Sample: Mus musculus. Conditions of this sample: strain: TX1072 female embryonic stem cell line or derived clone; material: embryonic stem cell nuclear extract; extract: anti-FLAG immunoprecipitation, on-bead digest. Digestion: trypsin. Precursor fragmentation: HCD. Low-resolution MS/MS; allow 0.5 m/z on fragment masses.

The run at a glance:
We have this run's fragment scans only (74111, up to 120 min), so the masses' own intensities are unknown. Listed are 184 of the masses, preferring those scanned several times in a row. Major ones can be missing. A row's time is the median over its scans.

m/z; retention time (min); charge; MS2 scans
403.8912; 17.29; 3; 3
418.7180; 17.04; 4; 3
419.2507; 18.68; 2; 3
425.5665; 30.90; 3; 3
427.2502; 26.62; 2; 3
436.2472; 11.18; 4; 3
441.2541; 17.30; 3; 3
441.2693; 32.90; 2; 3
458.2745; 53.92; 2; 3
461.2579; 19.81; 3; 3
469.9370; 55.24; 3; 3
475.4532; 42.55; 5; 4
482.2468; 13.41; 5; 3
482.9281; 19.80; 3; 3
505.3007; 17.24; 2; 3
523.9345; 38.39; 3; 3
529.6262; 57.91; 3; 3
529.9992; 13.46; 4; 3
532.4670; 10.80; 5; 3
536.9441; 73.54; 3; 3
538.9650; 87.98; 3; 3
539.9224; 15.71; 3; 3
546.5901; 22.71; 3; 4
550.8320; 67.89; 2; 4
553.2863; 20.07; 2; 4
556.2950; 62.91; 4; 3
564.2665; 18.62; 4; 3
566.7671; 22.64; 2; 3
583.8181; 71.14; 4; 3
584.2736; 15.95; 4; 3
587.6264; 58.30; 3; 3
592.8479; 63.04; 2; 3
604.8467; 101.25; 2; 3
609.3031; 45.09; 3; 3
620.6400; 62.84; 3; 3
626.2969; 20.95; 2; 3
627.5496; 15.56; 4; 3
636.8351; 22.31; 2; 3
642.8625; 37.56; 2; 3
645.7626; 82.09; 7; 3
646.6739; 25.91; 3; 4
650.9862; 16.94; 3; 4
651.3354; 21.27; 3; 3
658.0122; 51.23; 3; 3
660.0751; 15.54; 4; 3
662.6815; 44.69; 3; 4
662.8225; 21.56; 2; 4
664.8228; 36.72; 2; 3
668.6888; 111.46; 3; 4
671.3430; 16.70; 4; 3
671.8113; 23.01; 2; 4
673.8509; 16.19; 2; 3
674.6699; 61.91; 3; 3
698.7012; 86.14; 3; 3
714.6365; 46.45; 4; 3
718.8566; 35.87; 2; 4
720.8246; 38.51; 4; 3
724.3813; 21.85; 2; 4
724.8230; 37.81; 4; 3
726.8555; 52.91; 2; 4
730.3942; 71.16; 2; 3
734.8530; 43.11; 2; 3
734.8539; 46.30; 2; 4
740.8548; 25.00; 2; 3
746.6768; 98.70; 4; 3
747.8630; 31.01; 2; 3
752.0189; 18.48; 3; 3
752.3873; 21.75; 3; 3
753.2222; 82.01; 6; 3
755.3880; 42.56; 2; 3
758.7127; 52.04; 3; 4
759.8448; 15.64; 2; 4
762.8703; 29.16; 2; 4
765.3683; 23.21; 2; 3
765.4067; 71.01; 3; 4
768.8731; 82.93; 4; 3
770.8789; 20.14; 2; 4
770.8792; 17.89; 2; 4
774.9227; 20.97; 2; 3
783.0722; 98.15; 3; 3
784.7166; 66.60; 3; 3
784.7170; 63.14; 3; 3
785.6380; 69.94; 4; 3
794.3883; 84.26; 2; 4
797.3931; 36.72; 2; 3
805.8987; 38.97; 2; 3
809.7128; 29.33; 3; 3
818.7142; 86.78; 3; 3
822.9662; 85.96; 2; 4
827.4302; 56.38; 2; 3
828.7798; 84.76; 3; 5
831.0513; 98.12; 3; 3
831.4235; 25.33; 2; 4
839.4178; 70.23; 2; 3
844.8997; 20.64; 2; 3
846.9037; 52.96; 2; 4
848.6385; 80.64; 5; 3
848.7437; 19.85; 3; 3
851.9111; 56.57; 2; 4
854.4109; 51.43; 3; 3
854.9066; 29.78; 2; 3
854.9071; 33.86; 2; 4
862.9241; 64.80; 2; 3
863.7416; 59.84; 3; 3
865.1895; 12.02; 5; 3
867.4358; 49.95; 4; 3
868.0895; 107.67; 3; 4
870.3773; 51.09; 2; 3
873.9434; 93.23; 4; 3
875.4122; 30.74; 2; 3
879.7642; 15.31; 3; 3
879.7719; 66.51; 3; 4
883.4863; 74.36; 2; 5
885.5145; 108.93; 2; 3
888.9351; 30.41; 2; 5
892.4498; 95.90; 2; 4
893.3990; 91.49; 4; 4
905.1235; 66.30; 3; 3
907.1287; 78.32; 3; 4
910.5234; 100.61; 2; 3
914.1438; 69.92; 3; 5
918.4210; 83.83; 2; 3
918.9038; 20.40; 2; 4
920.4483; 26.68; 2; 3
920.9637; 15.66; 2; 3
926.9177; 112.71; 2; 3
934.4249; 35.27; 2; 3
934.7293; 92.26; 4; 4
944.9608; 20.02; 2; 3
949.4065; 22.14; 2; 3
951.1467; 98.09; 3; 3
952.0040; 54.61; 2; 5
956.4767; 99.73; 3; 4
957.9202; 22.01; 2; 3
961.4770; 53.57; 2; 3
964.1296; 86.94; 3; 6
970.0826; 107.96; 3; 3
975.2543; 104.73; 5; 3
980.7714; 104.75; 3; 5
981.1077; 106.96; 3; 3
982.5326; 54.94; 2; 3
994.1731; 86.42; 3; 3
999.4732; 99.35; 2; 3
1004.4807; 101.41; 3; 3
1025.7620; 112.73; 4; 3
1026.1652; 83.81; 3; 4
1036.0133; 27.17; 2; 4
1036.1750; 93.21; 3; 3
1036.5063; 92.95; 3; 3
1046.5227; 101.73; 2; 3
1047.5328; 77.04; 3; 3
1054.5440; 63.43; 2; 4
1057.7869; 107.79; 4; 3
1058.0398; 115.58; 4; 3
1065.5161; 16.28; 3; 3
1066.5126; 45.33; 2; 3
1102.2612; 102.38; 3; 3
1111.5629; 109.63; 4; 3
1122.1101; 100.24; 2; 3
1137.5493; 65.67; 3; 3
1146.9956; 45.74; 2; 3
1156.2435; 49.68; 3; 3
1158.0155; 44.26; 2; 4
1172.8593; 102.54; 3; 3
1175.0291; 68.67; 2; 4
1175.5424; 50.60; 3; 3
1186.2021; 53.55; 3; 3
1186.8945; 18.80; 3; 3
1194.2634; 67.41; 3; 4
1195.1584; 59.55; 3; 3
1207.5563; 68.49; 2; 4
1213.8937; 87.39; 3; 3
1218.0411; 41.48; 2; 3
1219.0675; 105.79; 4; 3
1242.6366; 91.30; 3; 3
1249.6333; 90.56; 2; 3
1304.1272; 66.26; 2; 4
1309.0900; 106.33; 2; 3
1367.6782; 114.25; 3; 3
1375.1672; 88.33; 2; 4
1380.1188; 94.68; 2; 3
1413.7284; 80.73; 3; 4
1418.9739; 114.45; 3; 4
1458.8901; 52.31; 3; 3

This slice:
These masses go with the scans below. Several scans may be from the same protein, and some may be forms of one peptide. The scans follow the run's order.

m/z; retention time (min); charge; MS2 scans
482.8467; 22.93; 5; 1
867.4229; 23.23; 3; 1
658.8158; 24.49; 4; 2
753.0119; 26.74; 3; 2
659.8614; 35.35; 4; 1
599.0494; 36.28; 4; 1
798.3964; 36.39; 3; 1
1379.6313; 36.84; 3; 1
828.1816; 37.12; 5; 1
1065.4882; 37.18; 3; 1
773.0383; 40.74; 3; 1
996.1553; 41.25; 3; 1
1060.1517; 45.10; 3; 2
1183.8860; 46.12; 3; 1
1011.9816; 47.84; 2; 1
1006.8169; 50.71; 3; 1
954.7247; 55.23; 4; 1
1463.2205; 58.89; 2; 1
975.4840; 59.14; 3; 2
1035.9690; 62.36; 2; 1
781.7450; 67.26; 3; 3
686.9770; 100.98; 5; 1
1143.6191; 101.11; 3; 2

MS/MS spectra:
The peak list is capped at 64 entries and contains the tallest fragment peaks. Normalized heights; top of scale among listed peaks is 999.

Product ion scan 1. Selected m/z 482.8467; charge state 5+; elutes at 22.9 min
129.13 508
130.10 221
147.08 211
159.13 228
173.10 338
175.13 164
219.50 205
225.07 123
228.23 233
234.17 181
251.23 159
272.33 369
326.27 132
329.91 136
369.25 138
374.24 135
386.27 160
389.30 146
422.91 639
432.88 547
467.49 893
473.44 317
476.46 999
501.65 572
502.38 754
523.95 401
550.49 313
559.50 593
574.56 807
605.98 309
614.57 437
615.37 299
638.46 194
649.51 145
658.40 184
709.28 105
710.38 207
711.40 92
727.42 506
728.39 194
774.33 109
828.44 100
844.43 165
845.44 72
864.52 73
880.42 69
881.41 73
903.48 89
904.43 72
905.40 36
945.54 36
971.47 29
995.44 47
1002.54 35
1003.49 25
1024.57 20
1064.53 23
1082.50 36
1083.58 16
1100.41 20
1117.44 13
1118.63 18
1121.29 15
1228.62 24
Annotated peaks:
- y1 +K, 147.08
- y2 +S, 234.17
- y5 +PGN, 502.38
- y6 +R, 658.40
- y6++, 329.91
- y7 +W, 844.43
- y7++, 422.91
- y8 +T, 945.54
- y8++, 473.44
- y9 +G, 1002.54
- y10++ +D, 559.50
- y14++, 774.33
- b3 +QRT, 386.27
- b6 +PML, 727.42
- b7 +H, 864.52
- b7++, 432.88
- b8++ +S, 476.46
- b9 +L, 1064.53
- b10+++ +T, 389.30
- y1-H2O, 129.13
- y11-NH3, 1228.62
- b3-NH3, 369.25
- b6-NH3, 710.38
- b10-H2O++, 574.56
- b11-H2O++, 638.46
- b5 or y11-H2O++, 614.57
- imm(W), 159.13
- b6-NH3 isotope, 711.40
- b6 isotope, 728.39
- y7 isotope, 845.44
Top candidate: QRTPMLHSLTQDGTWRPGNSK, 95%
From: Protein Shroom2 (Shroom2, A2ALU4)

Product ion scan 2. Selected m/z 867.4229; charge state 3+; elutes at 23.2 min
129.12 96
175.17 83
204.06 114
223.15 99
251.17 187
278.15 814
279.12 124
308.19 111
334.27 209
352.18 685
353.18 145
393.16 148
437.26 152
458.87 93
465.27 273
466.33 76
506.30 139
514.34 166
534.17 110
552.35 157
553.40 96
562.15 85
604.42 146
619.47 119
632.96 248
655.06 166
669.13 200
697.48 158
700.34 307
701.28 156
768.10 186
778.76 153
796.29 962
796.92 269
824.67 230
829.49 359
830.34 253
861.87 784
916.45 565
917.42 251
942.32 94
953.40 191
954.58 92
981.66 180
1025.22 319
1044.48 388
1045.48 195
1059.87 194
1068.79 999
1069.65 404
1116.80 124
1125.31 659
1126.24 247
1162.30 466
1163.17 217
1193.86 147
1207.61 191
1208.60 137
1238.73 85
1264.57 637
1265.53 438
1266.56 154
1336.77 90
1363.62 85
Annotated peaks:
- y1 +R, 175.17
- y2 +C, 278.15
- y3 +D, 393.16
- y4 +L, 506.30
- y6 +GH, 700.34
- y7 +E, 829.49
- y8 +S, 916.45
- y8++, 458.87
- y9 +Q, 1044.48
- y10 +Y, 1207.61
- y10++, 604.42
- y11 +G, 1264.57
- y11++, 632.96
- y12 +V, 1363.62
- y14++ +GN, 768.10
- y15++ +I, 824.67
- y18++ +GKE, 981.66
- y19++ +S, 1025.22
- y20++ +S, 1068.79
- y21++ +L, 1125.31
- y22++ +H, 1193.86
- y22+++, 796.29
- b3 +LTH, 352.18
- b4 +L, 465.27
- b5 +S, 552.35
- b12++, 619.47
- b13 +V, 1336.77
- b13++, 669.13
- b14++ +G, 697.48
- b22++, 1162.30
- b3-H2O, 334.27
- b9 or y17++, 953.40
- b3 isotope, 353.18
- b4 isotope, 466.33
- y6 isotope, 701.28
- y8 isotope, 917.42
- y9 isotope, 1045.48
- y10 isotope, 1208.60
- y11 isotope, 1265.53
Top candidate: LTHLSSGKEIGNVGYQSEGHLDCR, 99%
From: Protein Shroom2 (Shroom2, A2ALU4)

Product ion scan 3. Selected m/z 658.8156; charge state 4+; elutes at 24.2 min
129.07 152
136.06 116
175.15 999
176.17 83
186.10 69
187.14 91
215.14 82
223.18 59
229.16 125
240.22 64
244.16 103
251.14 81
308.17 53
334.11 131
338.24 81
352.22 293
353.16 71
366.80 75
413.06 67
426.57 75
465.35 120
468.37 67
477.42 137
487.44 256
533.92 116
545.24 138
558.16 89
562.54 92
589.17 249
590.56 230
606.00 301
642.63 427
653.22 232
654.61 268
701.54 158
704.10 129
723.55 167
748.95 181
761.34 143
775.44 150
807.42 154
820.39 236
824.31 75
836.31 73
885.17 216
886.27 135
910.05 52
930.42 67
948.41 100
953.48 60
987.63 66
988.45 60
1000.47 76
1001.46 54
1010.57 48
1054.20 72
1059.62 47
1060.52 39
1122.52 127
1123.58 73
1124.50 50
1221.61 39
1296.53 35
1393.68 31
Against scan 2, the neutral mass is about 31.99 Da heavier. Shared peaks include scan 2's b3, b4 and y1. Moved by the same mass: that scan's y8 to 948.41, y11 to 1296.53.
Annotated peaks:
- y1 +R, 175.15
- y5++, 338.24
- y6++ +G, 366.80
- y8 +SE, 948.41
- y11 +GYQ, 1296.53
- y20+++, 723.55
- y21+++ +L, 761.34
- b2 +LT, 215.14
- b3 +H, 352.22
- b4 +L, 465.35
- b8, 824.31
- b9 +E, 953.48
- b9++, 477.42
- b10++ +I, 533.92
- b14, 1393.68
- b23+++, 820.39
- y8-H2O, 930.42
- b3-H2O, 334.11
- b8-NH3, 807.42
- a2, 187.14
- b11++ or b16+++, 562.54
- prec-H2O++++, 654.61
- imm(Y), 136.06
- b3 isotope, 353.16
Top candidate: LTHLSSGKEIGNVGYQSEGHLDC[Dioxidation]R, 85%
From: Protein Shroom2 (Shroom2, A2ALU4)

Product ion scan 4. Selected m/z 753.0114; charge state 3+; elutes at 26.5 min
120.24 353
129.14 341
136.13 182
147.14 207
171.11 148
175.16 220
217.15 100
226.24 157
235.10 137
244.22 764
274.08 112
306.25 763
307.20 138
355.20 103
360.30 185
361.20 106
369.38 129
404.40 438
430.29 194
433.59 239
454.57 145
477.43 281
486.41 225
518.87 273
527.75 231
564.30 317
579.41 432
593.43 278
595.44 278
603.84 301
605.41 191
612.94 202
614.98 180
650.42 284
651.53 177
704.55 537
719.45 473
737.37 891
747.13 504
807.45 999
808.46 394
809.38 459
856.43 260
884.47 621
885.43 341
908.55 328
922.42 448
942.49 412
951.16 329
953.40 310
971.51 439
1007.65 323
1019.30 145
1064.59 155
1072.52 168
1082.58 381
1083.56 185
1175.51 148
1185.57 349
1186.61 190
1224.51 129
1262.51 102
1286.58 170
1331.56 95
Annotated peaks:
- y1 +K, 147.14
- y2 +P, 244.22
- y5 +HTL, 595.44
- y7 +PD, 807.45
- y7++, 404.40
- y8 +T, 908.55
- y10 +SS, 1082.58
- y11 +C, 1185.57
- y12 +T, 1286.58
- b4, 430.29
- b6 +YG, 650.42
- b7 +S, 737.37
- b7++, 369.38
- b8 +F, 884.47
- b9 +S, 971.51
- b9++, 486.41
- b10 +T, 1072.52
- b11 +C, 1175.51
- b12 +S, 1262.51
- b18++, 951.16
- b19++ +L, 1007.65
- b20+++ +P, 704.55
- y2-H2O, 226.24
- y10-H2O, 1064.59
- b10-H2O++, 527.75
- b11-H2O++, 579.41
- b13-H2O, 1331.56
- a8, 856.43
- a1 or y1-H2O, 129.14
- y11++ or b5, 593.43
- prec-H2O+++, 747.13
- imm(F), 120.24
- imm(Y), 136.13
- y7 isotope, 808.46
- b8 isotope, 885.43
- y10 isotope, 1083.56
- y11 isotope, 1186.61
Top candidate: RDSAYGSFSTCSSTPDHTLPK, 99%
From: Protein Shroom2 (Shroom2, A2ALU4)

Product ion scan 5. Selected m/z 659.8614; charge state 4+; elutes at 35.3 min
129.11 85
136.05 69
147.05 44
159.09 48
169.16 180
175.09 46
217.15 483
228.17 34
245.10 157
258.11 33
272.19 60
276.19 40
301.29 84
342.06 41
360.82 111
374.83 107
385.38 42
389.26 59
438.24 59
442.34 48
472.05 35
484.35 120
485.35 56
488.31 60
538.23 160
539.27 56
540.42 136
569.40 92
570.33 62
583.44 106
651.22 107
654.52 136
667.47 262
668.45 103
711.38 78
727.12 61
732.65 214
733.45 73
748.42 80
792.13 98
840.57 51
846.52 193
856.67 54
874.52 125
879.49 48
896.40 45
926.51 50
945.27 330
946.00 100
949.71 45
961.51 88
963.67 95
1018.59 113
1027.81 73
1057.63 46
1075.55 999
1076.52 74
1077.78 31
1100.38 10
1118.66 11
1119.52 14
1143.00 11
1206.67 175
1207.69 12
Annotated peaks:
- y1 +R, 175.09
- y2 +P, 272.19
- y3 +I, 385.38
- y4 +V, 484.35
- y5 +V, 583.44
- y6 +Q, 711.38
- y9 +GSA, 926.51
- y17++, 896.40
- y18++ +P, 945.27
- b4, 438.24
- b6 +YF, 748.42
- b6++, 374.83
- b14++, 792.13
- b18++, 963.67
- b19++ +Q, 1027.81
- a8, 874.52
- a9, 961.51
- b3 or b5++, 301.29
- y19++ or b19-H2O++, 1018.59
- imm(Y), 136.05
Top candidate: GRSHYFPGSLRQPVQGSAQVVIPR, 99%
From: Protein Shroom2 (Shroom2, A2ALU4)

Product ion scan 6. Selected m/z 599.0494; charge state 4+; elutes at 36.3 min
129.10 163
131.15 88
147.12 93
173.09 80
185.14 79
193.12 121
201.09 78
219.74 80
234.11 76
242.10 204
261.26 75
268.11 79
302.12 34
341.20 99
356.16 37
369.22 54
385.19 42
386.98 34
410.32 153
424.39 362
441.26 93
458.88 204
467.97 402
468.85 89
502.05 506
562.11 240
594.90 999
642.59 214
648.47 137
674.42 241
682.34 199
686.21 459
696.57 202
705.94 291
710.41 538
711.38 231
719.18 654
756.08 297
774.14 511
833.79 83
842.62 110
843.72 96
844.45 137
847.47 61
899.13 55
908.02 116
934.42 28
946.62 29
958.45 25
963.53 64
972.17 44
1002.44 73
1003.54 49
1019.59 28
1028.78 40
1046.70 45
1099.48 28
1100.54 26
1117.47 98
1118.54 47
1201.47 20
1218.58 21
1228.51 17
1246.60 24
Compared with scan 1, the neutral mass is about 17.03 Da lighter. Shared peaks include scan 1's y1, y2, y7, y9 and y14++. Shifted by that mass, divided by the ion's charge: scan 1's b3 to 369.22, b6 to 710.41, b7 to 847.47, b7++ to 424.39, b8++ to 467.97.
Annotated peaks:
- y1 +K, 147.12
- y2 +S, 234.11
- y7, 844.45
- y9 +GT, 1002.44
- y10 +D, 1117.47
- y14++, 774.14
- y15++ +H, 842.62
- y15+++, 562.11
- y16++ +L, 899.13
- b2 +[Gln->pyro-Glu]-QR, 268.11
- b3 +T, 369.22
- b3++, 185.14
- b6 +PML, 710.41
- b7 +H, 847.47
- b7++, 424.39
- b8 +S, 934.42
- b8++, 467.97
- b12++, 696.57
- b16++, 946.62
- y1-H2O, 129.10
- y10-H2O, 1099.48
- a3, 341.20
- a6, 682.34
- a9, 1019.59
- y5 or y9++, 502.05
- prec-H2O++++, 594.90
- b6 isotope, 711.38
- y9 isotope, 1003.54
- y10 isotope, 1118.54
Top candidate: [Gln->pyro-Glu]-QRTPMLHSLTQDGTWRPGNSK, 99%
From: Protein Shroom2 (Shroom2, A2ALU4)

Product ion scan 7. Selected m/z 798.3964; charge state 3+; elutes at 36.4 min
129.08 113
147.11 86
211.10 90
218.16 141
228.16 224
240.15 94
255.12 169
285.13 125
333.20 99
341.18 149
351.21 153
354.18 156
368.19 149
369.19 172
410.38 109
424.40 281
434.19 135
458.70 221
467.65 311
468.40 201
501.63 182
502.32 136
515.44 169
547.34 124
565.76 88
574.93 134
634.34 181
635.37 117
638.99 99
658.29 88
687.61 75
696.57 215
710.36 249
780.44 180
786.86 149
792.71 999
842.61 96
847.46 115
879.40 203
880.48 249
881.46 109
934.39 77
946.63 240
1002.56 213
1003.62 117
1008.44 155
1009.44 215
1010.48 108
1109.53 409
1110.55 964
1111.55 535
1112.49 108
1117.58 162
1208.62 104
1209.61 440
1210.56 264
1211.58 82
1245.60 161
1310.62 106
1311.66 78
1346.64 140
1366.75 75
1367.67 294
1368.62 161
The same neutral mass as scan 6, in a different charge state and at about the same time. Shared peaks include scan 6's b8, b8++, b12++, b16++, y1, y9, y10 and y15++.
Annotated peaks:
- y1 +K, 147.11
- y5, 502.32
- y6 +R, 658.29
- y9 +GTW, 1002.56
- y10 +D, 1117.58
- y11 +Q, 1245.60
- y12 +T, 1346.64
- y15++ +HSL, 842.61
- b3 +[Gln->pyro-Glu]-QRT, 369.19
- b6 +PML, 710.36
- b7 +H, 847.46
- b7++, 424.40
- b8 +S, 934.39
- b8++, 467.65
- b10++ +LT, 574.93
- b11++ +Q, 638.99
- b12++ +D, 696.57
- b16++, 946.63
- y1-H2O, 129.08
- b3-H2O, 351.21
- b10-H2O++, 565.76
- b12-H2O++, 687.61
- a2, 240.15
- a3, 341.18
- prec-H2O+++, 792.71
- y9 isotope, 1003.62
Top candidate: [Gln->pyro-Glu]-QRTPMLHSLTQDGTWRPGNSK, 99%
From: Protein Shroom2 (Shroom2, A2ALU4)

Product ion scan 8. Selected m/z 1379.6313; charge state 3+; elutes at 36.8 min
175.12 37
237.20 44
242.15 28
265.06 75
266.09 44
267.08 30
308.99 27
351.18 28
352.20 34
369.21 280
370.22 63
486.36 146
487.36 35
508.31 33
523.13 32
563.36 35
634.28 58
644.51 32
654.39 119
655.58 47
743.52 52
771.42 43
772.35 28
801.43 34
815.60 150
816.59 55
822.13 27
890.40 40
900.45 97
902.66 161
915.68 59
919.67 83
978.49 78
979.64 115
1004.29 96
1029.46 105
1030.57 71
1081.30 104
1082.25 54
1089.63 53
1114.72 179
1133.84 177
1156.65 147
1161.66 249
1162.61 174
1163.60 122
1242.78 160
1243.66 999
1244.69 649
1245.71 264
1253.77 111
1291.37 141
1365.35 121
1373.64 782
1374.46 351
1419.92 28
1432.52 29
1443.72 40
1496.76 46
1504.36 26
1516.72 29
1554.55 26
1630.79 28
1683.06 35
Annotated peaks:
- y1 +R, 175.12
- y3 +PP, 369.21
- y10, 1089.63
- y15, 1516.72
- y16 +N, 1630.79
- y23++, 1243.66
- y28++, 1504.36
- b2 +TY, 265.06
- b5 +LQQ, 634.28
- b6 +H, 771.42
- b7 +E, 900.45
- b8 +E, 1029.46
- b15++, 890.40
- y3-H2O, 351.18
- y3-NH3, 352.20
- a2, 237.20
- b30+++ or y21++, 1114.72
- b19++ or b31+++, 1133.84
- prec-H2O+++, 1373.64
- b6 isotope, 772.35
- b8 isotope, 1030.57
Top candidate: TYLQQHEETPASHEKEGYHQLNAGIEGCCSGIQEPPR, 90%
From: Protein Shroom2 (Shroom2, A2ALU4)

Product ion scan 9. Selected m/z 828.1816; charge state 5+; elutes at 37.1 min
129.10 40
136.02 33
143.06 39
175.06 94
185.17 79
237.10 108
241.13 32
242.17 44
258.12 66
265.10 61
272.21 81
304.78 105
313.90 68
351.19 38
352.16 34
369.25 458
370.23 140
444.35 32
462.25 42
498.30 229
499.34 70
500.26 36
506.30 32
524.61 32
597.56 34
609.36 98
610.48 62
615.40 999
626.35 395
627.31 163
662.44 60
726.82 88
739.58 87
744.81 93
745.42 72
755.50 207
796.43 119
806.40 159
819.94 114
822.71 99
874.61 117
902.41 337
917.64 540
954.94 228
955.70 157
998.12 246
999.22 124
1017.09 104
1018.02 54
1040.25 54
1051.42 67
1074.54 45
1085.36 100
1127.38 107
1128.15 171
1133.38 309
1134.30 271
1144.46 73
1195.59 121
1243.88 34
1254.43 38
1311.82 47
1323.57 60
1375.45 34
Same neutral mass as scan 8, at another charge and at about the same time. Recurring here: scan 8's b2, y1, y3 and y23++.
Annotated peaks:
- y1 +R, 175.06
- y2 +P, 272.21
- y3 +P, 369.25
- y3++, 185.17
- y4 +E, 498.30
- y5 +Q, 626.35
- y5++, 313.90
- y6 +I, 739.58
- y7 +G, 796.43
- y23++, 1243.88
- b2 +TY, 265.10
- b4 +LQ, 506.30
- b19++, 1133.38
- b22+++ +QLN, 874.61
- b24++ +AG, 1375.45
- b26+++ +IE, 998.12
- b27+++ +G, 1017.09
- y3-H2O, 351.19
- y5-NH3, 609.36
- a2, 237.10
- b16++ or b25+++, 954.94
- imm(Y), 136.02
- y3 isotope, 370.23
- y4 isotope, 499.34
- y5 isotope, 627.31
Top candidate: TYLQQHEETPASHEKEGYHQLNAGIEGCCSGIQEPPR, 98%
From: Protein Shroom2 (Shroom2, A2ALU4)

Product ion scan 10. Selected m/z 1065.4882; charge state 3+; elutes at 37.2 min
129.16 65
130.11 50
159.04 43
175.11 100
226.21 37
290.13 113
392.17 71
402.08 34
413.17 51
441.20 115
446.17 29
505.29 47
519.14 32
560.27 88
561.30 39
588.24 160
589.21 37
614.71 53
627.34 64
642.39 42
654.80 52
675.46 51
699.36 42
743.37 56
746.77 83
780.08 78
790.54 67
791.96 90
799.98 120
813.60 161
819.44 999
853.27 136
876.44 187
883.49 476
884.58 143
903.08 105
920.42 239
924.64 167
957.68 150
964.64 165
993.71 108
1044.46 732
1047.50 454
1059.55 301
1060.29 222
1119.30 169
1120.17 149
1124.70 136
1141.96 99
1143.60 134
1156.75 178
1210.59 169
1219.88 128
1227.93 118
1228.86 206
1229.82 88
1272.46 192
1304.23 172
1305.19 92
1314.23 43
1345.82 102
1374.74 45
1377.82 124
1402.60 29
Annotated peaks:
- y4, 392.17
- y5 +L, 505.29
- y6 +H, 642.39
- y7 +G, 699.36
- y9 +PS, 883.49
- y13, 1374.74
- y15++ +HS, 799.98
- y18++ +SLD, 957.68
- y22++, 1143.60
- y25++ +SSM[Oxidation], 1304.23
- y26++ +F, 1377.82
- b4, 441.20
- b5 +F, 588.24
- b6 +S, 675.46
- b21++, 1156.75
- b25++, 1345.82
- b26++ +L, 1402.60
- y1-H2O, 129.16
- a4, 413.17
- a5, 560.27
- prec-H2O+++, 1059.55
- b5 isotope, 589.21
- y9 isotope, 884.58
Top candidate: TSDHFSSM[Oxidation]GSIDSLDHSSQLYPSGHLSSAK, 90%
From: Protein Shroom2 (Shroom2, A2ALU4)

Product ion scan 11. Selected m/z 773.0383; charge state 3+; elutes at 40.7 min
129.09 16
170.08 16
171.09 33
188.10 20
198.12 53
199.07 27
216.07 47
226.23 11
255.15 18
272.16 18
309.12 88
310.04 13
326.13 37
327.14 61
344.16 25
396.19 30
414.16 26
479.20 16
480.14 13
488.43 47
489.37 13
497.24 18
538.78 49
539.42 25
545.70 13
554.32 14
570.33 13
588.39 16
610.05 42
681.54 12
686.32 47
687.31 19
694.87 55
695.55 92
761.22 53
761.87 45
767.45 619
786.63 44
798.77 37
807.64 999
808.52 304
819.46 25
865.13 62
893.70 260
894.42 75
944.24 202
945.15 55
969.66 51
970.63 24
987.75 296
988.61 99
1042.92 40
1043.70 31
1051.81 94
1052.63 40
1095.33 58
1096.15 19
Annotated peaks:
- y7, 819.46
- y8++ +R, 488.43
- y10++ +QD, 610.05
- y12++ +GL, 694.87
- y14++ +PQ, 807.64
- y14+++, 538.78
- y15++ +D, 865.13
- y17++ +TG, 944.24
- y18++ +S, 987.75
- y19++ +Q, 1051.81
- y20++ +S, 1095.33
- b2 +QS, 216.07
- b3 +Q, 344.16
- b2-H2O, 198.12
- b3-H2O, 326.13
- b3-NH3, 327.14
- b4-NH3, 414.16
- y16++ or b17++, 893.70
- prec-H2O+++, 767.45
Top candidate: QSQSTGDPQGLQDRPSCFIPR, 99%
From: Protein Shroom2 (Shroom2, A2ALU4)

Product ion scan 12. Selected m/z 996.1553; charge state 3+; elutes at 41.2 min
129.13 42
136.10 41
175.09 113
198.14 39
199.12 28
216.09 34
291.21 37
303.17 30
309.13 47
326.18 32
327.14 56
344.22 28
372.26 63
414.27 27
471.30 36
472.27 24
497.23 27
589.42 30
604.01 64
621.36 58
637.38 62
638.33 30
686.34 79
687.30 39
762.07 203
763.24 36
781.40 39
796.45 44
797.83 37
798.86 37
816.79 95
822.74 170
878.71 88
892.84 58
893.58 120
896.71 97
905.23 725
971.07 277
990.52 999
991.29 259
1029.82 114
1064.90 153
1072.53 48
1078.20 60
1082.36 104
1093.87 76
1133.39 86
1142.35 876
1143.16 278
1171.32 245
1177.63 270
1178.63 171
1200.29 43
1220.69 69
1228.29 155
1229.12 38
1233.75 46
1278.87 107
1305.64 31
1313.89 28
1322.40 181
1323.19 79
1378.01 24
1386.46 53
Relative to scan 11, this peptide measures about 669.35 Da heavier. The peaks in common include that scan's b3. Shifted by that mass, divided by the ion's charge: scan 11's y8++ to 822.74 (y15++ here), y12++ to 1029.82 (y19++ here), y14++ to 1142.35 (y21++ here), y14+++ to 762.07 (y21+++ here), y17++ to 1278.87 (y24++ here).
Annotated peaks:
- y9++, 471.30
- y15++, 822.74
- y19++, 1029.82
- y20++ +Q, 1093.87
- y21++ +P, 1142.35
- y21+++, 762.07
- y23++ +GD, 1228.29
- y24++ +T, 1278.87
- y25++ +S, 1322.40
- y26++ +Q, 1386.46
- b3 +QSQ, 344.22
- b17++, 893.58
- y1-H2O, 129.13
- y3-H2O, 303.17
- b2-H2O, 198.14
- b3-H2O, 326.18
- b3-NH3, 327.14
- b7-H2O, 686.34
- b11-NH3, 1082.36
- y21-H2O++ or y21-NH3++, 1133.39
- prec-H2O+++, 990.52
Top candidate: QSQSTGDPQGLQDRPSCFIPRVPGNSSK, 90%
From: Protein Shroom2 (Shroom2, A2ALU4)

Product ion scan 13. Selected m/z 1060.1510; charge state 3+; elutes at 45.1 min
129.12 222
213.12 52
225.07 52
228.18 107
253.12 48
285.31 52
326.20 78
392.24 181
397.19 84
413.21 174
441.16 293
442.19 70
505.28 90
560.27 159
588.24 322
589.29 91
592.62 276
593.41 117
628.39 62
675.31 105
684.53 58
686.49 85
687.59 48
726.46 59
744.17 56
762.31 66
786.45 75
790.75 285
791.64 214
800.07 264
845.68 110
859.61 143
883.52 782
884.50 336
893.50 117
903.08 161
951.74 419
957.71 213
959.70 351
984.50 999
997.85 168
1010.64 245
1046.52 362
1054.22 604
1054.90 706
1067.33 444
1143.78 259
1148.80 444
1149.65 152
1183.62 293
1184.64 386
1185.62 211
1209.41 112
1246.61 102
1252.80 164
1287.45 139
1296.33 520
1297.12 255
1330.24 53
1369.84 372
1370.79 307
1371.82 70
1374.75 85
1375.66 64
Compared with scan 10, the neutral mass is about 16.01 Da lighter. Recurring here: that scan's b6, y4, y5, y9, y13, y15++, y18++ and y22++. Moved by the same mass, divided by the ion's charge: that scan's b21++ to 1148.80, y25++ to 1296.33, y26++ to 1369.84.
Annotated peaks:
- y4, 392.24
- y5 +L, 505.28
- y5++, 253.12
- y8 +SGH, 786.45
- y9 +P, 883.52
- y10 +Y, 1046.52
- y13 +SQL, 1374.75
- y15++ +HS, 800.07
- y18++ +SLD, 957.71
- y22++, 1143.78
- y23++ +M, 1209.41
- y24++ +S, 1252.80
- y25++ +S, 1296.33
- y26++ +F, 1369.84
- y28+++ +DH, 997.85
- b4, 441.16
- b5 +F, 588.24
- b6 +S, 675.31
- b7 +S, 762.31
- b8 +M, 893.50
- b15++, 790.75
- b16++ +H, 859.61
- b17++ +S, 903.08
- b19++ +SQ, 1010.64
- b20++ +L, 1067.33
- b21++ +Y, 1148.80
- y1-H2O, 129.12
- a4, 413.21
- a5, 560.27
- prec-H2O+++, 1054.22
- b5 isotope, 589.29
- y9 isotope, 884.50
- y13 isotope, 1375.66
Top candidate: TSDHFSSMGSIDSLDHSSQLYPSGHLSSAK, 99%
From: Protein Shroom2 (Shroom2, A2ALU4)

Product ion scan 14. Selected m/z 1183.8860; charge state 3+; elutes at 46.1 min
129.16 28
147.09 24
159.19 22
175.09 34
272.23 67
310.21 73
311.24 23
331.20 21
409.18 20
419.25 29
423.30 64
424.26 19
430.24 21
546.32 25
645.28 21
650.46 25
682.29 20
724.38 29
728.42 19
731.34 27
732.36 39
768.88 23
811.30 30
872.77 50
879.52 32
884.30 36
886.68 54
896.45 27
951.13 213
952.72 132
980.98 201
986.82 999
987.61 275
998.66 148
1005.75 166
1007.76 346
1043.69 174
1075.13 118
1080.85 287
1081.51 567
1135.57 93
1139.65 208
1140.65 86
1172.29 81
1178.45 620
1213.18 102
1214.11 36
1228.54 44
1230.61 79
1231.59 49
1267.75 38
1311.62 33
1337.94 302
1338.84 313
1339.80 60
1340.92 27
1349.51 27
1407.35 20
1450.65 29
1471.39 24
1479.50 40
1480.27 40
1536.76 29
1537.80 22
Compared with scan 4, the neutral mass is about 1292.62 Da heavier. Shared peaks include scan 4's b4, b8, b18++, b19++ and y1. Shifted by that mass: that scan's y2 to 1536.76 (y14 here).
Annotated peaks:
- y1 +K, 147.09
- y2 +Y, 310.21
- y3 +L, 423.30
- y12, 1311.62
- y14 +PK, 1536.76
- y26++, 1407.35
- y28++ +GS, 1479.50
- y28+++, 986.82
- b2 +RD, 272.23
- b4 +SA, 430.24
- b8, 884.30
- b13, 1349.51
- b18++, 951.13
- b19++ +L, 1007.76
- b23++, 1213.18
- b29+++, 1005.75
- b31+++ +IL, 1080.85
- y23-H2O++, 1230.61
- b19-H2O++, 998.66
- b31-H2O+++, 1075.13
- a3, 331.20
- b32+++ or y21-H2O++, 1135.57
- y3 isotope, 424.26
- y14 isotope, 1537.80
Top candidate: RDSAYGSFSTCSSTPDHTLPKADASSTENILYK, 90%
From: Protein Shroom2 (Shroom2, A2ALU4)

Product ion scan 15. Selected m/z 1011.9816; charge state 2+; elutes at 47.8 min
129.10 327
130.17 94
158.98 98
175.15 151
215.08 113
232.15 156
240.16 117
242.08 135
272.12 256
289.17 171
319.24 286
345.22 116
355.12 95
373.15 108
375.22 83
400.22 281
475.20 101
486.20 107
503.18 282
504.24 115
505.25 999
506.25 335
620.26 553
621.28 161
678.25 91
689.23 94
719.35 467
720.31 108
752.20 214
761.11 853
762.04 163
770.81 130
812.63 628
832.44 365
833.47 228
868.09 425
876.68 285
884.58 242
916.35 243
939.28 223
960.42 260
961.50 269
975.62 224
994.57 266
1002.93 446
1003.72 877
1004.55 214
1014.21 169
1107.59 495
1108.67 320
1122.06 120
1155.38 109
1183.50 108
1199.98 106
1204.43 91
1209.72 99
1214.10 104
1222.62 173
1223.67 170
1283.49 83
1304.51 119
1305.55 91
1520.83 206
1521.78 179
Annotated peaks:
- y1 +R, 175.15
- y2 +G, 232.15
- y3 +S, 319.24
- y5 +GE, 505.25
- y6 +D, 620.26
- y7 +V, 719.35
- y8 +L, 832.44
- y9 +K, 960.42
- y10 +F, 1107.59
- y11 +D, 1222.62
- y14 +PSN, 1520.83
- y14++, 761.11
- y15++ +C, 812.63
- y16++ +Q, 876.68
- y18++ +GL, 961.50
- b2 +TG, 158.98
- b3 +L, 272.12
- b4 +Q, 400.22
- b5 +C, 503.18
- b9, 916.35
- b12 +FKL, 1304.51
- y2-NH3, 215.08
- b5-NH3, 486.20
- a5, 475.20
- prec-H2O++, 1002.93
- b5 isotope, 504.24
- y5 isotope, 506.25
- y6 isotope, 621.28
- y7 isotope, 720.31
- y8 isotope, 833.47
- y10 isotope, 1108.67
- b12 isotope, 1305.55
- y14 isotope, 1521.78
Top candidate: TGLQCPSNDFKLVDGESGR, 99%
From: Protein Shroom2 (Shroom2, A2ALU4)

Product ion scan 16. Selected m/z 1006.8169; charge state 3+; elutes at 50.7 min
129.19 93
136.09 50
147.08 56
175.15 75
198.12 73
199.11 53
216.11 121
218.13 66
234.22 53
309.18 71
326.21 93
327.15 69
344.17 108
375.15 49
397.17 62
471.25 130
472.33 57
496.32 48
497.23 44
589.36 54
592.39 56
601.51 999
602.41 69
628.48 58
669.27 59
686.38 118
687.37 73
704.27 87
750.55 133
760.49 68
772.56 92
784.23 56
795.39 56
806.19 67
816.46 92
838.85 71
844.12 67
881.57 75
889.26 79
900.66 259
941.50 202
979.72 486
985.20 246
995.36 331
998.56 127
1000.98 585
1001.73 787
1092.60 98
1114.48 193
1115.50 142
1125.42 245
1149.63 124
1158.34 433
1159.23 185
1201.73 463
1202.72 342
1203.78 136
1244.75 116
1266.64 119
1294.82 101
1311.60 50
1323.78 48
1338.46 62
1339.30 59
Compared with scan 12, this peptide measures about 31.98 Da heavier. The peaks in common include scan 12's b3 and y9++. Moved by the same mass, divided by the ion's charge: that scan's y15++ to 838.85, y21++ to 1158.34, y21+++ to 772.56, y24++ to 1294.82, y25++ to 1338.46.
Annotated peaks:
- y1 +K, 147.08
- y2 +S, 234.22
- y4++ +NS, 218.13
- y9, 941.50
- y9++, 471.25
- y11 +FI, 1201.73
- y11++, 601.51
- y15++, 838.85
- y21++, 1158.34
- y21+++, 772.56
- y24++ +TGD, 1294.82
- y25++ +S, 1338.46
- b3 +QSQ, 344.17
- b7, 704.27
- y1-H2O, 129.19
- b2-H2O, 198.12
- b3-H2O, 326.21
- b7-H2O, 686.38
- b8-NH3, 784.23
- prec-H2O+++, 1000.98
- y11 isotope, 1202.72
Top candidate: QSQSTGDPQGLQDRPSC[Dioxidation]FIPRVPGNSSK, 85%
From: Protein Shroom2 (Shroom2, A2ALU4)

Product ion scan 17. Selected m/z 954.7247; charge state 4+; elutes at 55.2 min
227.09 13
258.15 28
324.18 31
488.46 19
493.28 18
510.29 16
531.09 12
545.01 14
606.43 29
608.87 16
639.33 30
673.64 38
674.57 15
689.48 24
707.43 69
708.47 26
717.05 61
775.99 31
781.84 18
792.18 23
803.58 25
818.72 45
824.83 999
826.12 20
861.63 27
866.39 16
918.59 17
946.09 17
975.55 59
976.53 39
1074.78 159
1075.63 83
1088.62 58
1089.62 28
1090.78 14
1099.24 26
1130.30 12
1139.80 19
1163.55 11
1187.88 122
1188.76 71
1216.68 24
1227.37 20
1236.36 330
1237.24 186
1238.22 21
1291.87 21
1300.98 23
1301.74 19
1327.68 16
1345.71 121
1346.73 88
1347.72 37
Annotated peaks:
- y14++, 803.58
- y19++, 1074.78
- y21++ +PE, 1187.88
- y21+++, 792.18
- y22++ +P, 1236.36
- y22+++, 824.83
- b4, 493.28
- b5 +I, 606.43
- b6 +T, 707.43
- b10, 975.55
- b11 +L, 1088.62
- b12 +Q, 1216.68
- b13 +E, 1345.71
- y2-NH3, 258.15
- b6-H2O, 689.48
- b6 isotope, 708.47
- b10 isotope, 976.53
- b11 isotope, 1089.62
- b13 isotope, 1346.73
Top candidate: ELLHITPGGGLQEPPEPSQDDNPTQVRWPGSAHQK, 90%
From: Protein Shroom2 (Shroom2, A2ALU4)

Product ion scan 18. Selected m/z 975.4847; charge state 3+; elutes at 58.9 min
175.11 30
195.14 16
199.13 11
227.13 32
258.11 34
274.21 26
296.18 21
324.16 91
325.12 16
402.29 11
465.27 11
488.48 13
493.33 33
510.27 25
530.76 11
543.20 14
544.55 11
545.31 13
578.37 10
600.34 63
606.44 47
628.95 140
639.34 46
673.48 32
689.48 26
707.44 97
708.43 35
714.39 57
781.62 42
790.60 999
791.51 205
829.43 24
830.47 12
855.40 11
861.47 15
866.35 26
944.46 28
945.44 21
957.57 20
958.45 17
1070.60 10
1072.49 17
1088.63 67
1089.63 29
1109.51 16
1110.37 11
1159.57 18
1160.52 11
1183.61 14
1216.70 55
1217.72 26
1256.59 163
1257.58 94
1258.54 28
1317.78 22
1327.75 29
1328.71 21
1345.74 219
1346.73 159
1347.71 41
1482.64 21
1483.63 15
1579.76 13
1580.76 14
Compared with scan 17, the neutral mass is about 891.44 Da lighter. Shared peaks include scan 17's b4, b5, b6, b11, b12 and b13. Moved by the same mass, divided by the ion's charge: scan 17's y19++ to 628.95 (y11++ here), y22++ to 790.60 (y14++ here).
Annotated peaks:
- y1 +R, 175.11
- y2 +V, 274.21
- y3 +Q, 402.29
- y5 +PT, 600.34
- y6 +N, 714.39
- y7 +D, 829.43
- y8 +D, 944.46
- y9 +Q, 1072.49
- y10 +S, 1159.57
- y11 +P, 1256.59
- y11++, 628.95
- y13 +PE, 1482.64
- y14 +P, 1579.76
- y14++, 790.60
- b4, 493.33
- b5 +I, 606.44
- b6 +T, 707.44
- b8 +PG, 861.47
- b11 +GGL, 1088.63
- b12 +Q, 1216.70
- b13 +E, 1345.74
- b13++, 673.48
- b6-H2O, 689.48
- b10-H2O, 957.57
- b13-H2O, 1327.75
- b6 isotope, 708.43
- y7 isotope, 830.47
- y8 isotope, 945.44
- b11 isotope, 1089.63
- y10 isotope, 1160.52
- b12 isotope, 1217.72
- y11 isotope, 1257.58
- b13 isotope, 1346.73
- y13 isotope, 1483.63
- y14 isotope, 1580.76
Top candidate: ELLHITPGGGLQEPPEPSQDDNPTQVR, 99%
From: Protein Shroom2 (Shroom2, A2ALU4)

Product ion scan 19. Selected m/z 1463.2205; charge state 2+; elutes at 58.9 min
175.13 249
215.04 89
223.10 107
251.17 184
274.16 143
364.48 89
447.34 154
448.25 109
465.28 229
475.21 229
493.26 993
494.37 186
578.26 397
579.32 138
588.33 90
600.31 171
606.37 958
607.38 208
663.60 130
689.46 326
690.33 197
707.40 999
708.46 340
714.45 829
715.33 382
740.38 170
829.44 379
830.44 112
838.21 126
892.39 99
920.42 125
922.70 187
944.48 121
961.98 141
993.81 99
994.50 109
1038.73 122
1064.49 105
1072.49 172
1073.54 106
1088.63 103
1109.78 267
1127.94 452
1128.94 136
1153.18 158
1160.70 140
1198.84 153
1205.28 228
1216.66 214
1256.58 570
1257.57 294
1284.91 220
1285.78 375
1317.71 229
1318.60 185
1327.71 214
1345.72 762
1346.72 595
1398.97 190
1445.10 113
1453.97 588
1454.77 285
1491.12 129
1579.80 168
Annotated peaks:
- y1 +R, 175.13
- y2 +V, 274.16
- y5 +PTQ, 600.31
- y6 +N, 714.45
- y7 +D, 829.44
- y8 +D, 944.48
- y9 +Q, 1072.49
- y11 +PS, 1256.58
- y14 +PPE, 1579.80
- y21++, 1109.78
- b4, 493.26
- b5 +I, 606.37
- b6 +T, 707.40
- b11, 1088.63
- b12 +Q, 1216.66
- b13 +E, 1345.72
- b4-H2O, 475.21
- b5-H2O, 588.33
- b6-H2O, 689.46
- b13-H2O, 1327.71
- a2, 215.04
- a4, 465.28
- prec-H2O++, 1453.97
- b4 isotope, 494.37
- b5 isotope, 607.38
- b6 isotope, 708.46
- y6 isotope, 715.33
- y7 isotope, 830.44
- y9 isotope, 1073.54
- y11 isotope, 1257.57
- b13 isotope, 1346.72
Top candidate: ELLHITPGGGLQEPPEPSQDDNPTQVR as its M+1 isotope, 90%
From: Protein Shroom2 (Shroom2, A2ALU4)

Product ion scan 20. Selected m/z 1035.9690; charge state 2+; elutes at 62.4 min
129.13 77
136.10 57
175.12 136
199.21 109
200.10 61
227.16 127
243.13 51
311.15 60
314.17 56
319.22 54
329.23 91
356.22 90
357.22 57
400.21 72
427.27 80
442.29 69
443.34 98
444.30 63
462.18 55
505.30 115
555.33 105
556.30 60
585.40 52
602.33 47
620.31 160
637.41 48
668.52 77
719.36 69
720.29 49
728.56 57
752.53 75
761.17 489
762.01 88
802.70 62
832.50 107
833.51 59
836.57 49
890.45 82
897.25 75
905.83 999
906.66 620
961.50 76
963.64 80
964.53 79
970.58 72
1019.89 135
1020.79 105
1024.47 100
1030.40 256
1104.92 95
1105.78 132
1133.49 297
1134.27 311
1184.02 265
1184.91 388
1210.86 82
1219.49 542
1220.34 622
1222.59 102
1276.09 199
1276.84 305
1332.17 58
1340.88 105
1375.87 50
Annotated peaks:
- y1 +R, 175.12
- y3 +SG, 319.22
- y5 +GE, 505.30
- y6 +D, 620.31
- y7 +V, 719.36
- y8 +L, 832.50
- y14++, 761.17
- y15++ +C[Trioxidation], 836.57
- b4, 400.21
- y6-H2O, 602.33
- y11 or b11-NH3, 1222.59
- y8 isotope, 833.51
Top candidate: TGLQC[Trioxidation]PSNDFKLVDGESGR, 40%
From: Protein Shroom2 (Shroom2, A2ALU4), if the peptide is right

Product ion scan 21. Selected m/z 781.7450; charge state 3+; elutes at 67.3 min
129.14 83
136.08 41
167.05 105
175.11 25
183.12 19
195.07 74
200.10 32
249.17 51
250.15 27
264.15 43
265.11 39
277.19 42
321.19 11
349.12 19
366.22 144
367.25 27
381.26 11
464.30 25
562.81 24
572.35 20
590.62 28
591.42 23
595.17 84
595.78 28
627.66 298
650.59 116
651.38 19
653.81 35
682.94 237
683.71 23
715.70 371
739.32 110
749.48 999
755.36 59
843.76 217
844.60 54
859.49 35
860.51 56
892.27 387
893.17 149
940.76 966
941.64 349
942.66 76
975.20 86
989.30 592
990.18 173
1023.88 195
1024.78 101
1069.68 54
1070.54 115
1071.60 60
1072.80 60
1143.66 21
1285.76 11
Annotated peaks:
- y1 +R, 175.11
- y16++, 843.76
- y16+++, 562.81
- y17++ +P, 892.27
- y17+++, 595.17
- y18++ +P, 940.76
- y18+++, 627.66
- y20++ +PS[Phospho], 1072.80
- y20+++, 715.70
- y21+++ +A, 739.32
- b2 +KA, 200.10
- b4 +PS[Phospho], 464.30
- b7 +PPP, 755.36
- y11-H2O++, 595.78
- y19-H3PO4++, 975.20
- b4-H3PO4, 366.22
- y6 or y19-H3PO4+++, 650.59
- y20-H3PO4+++ or y19+++, 682.94
- y19++ or y20-H3PO4++, 1023.88
- prec-H3PO4+++, 749.48
- b4-H3PO4 isotope, 367.25
Top candidate: KAPS[Phospho]PPPLGLPLRSDSFSVAAR, 70% or KAPSPPPLGLPLRSDS[Phospho]FSVAAR, 5%
These differ only in where the modification sits.
From: Protein Shroom2 (Shroom2, A2ALU4), if the peptide is right

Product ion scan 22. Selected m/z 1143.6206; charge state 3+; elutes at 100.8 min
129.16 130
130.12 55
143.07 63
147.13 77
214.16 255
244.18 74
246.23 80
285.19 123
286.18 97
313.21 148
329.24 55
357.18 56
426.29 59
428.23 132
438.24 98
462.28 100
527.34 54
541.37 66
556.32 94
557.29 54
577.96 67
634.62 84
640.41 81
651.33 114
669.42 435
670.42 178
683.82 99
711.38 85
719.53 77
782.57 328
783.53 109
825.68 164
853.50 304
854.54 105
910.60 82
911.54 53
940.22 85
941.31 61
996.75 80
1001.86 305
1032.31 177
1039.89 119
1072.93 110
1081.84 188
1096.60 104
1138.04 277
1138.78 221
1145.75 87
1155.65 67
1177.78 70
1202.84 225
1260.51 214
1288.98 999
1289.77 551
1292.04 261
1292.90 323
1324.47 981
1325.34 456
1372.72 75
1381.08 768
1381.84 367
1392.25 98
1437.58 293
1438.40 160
Annotated peaks:
- y1 +K, 147.13
- y2 +V, 246.23
- y4 +CL, 462.28
- y15++, 825.68
- y18++ +IND, 996.75
- y19++ +A, 1032.31
- y20++ +V, 1081.84
- y22++ +EI, 1202.84
- y23++ +D, 1260.51
- y24++ +G, 1288.98
- y25++ +A, 1324.47
- y26++ +L, 1381.08
- y27++ +L, 1437.58
- y31+++, 1096.60
- b2 +AA, 143.07
- b3 +A, 214.16
- b4 +V, 313.21
- b5 +D, 428.23
- b6 +K, 556.32
- b7 +L, 669.42
- b8 +L, 782.57
- b9 +A, 853.50
- b10 +G, 910.60
- b12++ +DE, 577.96
- b13++ +I, 634.62
- b14++ +V, 683.82
- b15++ +A, 719.53
- b27++, 1392.25
- y1-H2O, 129.16
- b7-H2O, 651.33
- a4, 285.19
- b19++ or y17++, 940.22
- y29+++ or b21++, 1039.89
- y30+++ or y20-H2O++, 1072.93
- b7 isotope, 670.42
- b8 isotope, 783.53
- b9 isotope, 854.54
- b10 isotope, 911.54
Top candidate: AAAVDKLLAGDEIVAINDVSLSGFRQEAICLVK, 99%
From: Protein Shroom2 (Shroom2, A2ALU4)

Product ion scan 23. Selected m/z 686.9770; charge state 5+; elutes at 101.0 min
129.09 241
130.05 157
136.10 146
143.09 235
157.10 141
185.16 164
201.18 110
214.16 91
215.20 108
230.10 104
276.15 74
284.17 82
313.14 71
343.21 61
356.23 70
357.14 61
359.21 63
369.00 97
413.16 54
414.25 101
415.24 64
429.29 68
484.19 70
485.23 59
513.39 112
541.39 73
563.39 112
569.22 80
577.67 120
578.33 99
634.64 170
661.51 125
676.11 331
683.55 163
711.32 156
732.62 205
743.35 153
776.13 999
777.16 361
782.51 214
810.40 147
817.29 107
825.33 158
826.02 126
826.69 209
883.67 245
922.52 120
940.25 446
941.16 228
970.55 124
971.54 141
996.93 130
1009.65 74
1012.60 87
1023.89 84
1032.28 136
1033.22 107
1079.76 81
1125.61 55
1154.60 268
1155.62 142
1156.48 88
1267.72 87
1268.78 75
Annotated peaks:
- y3 +LVK, 359.21
- y12++, 676.11
- y13++ +L, 732.62
- y18++, 996.93
- y19++ +A, 1032.28
- b2 +AA, 143.09
- b3 +A, 214.16
- b4 +V, 313.14
- b8, 782.51
- b11++ +AGD, 513.39
- b12 +E, 1154.60
- b13 +I, 1267.72
- b13++, 634.64
- b16++ +VAI, 776.13
- y1-H2O, 129.09
- b19++ or y17++, 940.25
- b12 isotope, 1155.62
- b13 isotope, 1268.78
Top candidate: AAAVDKLLAGDEIVAINDVSLSGFRQEAICLVK as its M+2 isotope, 85%
From: Protein Shroom2 (Shroom2, A2ALU4)

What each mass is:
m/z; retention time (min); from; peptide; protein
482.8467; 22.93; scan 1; QRTPMLHSLTQDGTWRPGNSK; Shroom2
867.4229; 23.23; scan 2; LTHLSSGKEIGNVGYQSEGHLDCR; Shroom2
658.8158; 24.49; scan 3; LTHLSSGKEIGNVGYQSEGHLDC[Dioxidation]R; Shroom2
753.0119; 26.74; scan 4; RDSAYGSFSTCSSTPDHTLPK; Shroom2
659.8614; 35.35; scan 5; GRSHYFPGSLRQPVQGSAQVVIPR; Shroom2
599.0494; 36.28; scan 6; [Gln->pyro-Glu]-QRTPMLHSLTQDGTWRPGNSK; Shroom2
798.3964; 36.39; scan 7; [Gln->pyro-Glu]-QRTPMLHSLTQDGTWRPGNSK; Shroom2
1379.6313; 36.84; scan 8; TYLQQHEETPASHEKEGYHQLNAGIEGCCSGIQEPPR; Shroom2
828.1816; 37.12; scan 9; TYLQQHEETPASHEKEGYHQLNAGIEGCCSGIQEPPR; Shroom2
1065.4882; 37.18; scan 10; TSDHFSSM[Oxidation]GSIDSLDHSSQLYPSGHLSSAK; Shroom2
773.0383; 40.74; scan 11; QSQSTGDPQGLQDRPSCFIPR; Shroom2
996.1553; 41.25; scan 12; QSQSTGDPQGLQDRPSCFIPRVPGNSSK; Shroom2
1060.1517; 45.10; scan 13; TSDHFSSMGSIDSLDHSSQLYPSGHLSSAK; Shroom2
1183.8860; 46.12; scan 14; RDSAYGSFSTCSSTPDHTLPKADASSTENILYK; Shroom2
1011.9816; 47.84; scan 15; TGLQCPSNDFKLVDGESGR; Shroom2
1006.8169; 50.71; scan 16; QSQSTGDPQGLQDRPSC[Dioxidation]FIPRVPGNSSK; Shroom2
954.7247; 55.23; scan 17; ELLHITPGGGLQEPPEPSQDDNPTQVRWPGSAHQK; Shroom2
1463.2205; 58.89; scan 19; ELLHITPGGGLQEPPEPSQDDNPTQVR as its M+1 isotope; Shroom2
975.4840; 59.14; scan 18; ELLHITPGGGLQEPPEPSQDDNPTQVR; Shroom2
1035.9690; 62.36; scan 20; TGLQC[Trioxidation]PSNDFKLVDGESGR (only a guess); Shroom2, if the peptide is right
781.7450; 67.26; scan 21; KAPS[Phospho]PPPLGLPLRSDSFSVAAR (uncertain); Shroom2, if the peptide is right
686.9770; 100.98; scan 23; AAAVDKLLAGDEIVAINDVSLSGFRQEAICLVK as its M+2 isotope; Shroom2
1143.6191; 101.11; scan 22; AAAVDKLLAGDEIVAINDVSLSGFRQEAICLVK; Shroom2

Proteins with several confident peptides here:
- Scans 1, 2, 3, 4, 5, 6, 7, 8, 9, 10, 11, 12, 13, 14, 15, 16, 17, 18, 19, 22 and 23: 13 peptides of Protein Shroom2 (Shroom2, A2ALU4). These scans cover residues 62-94, 168-197, 211-243, 257-284, 378-401, 452-486, 491-514, 539-575, 582-600 and 604-624 of its 1481 residues. Scans 20 and 21 may belong here too.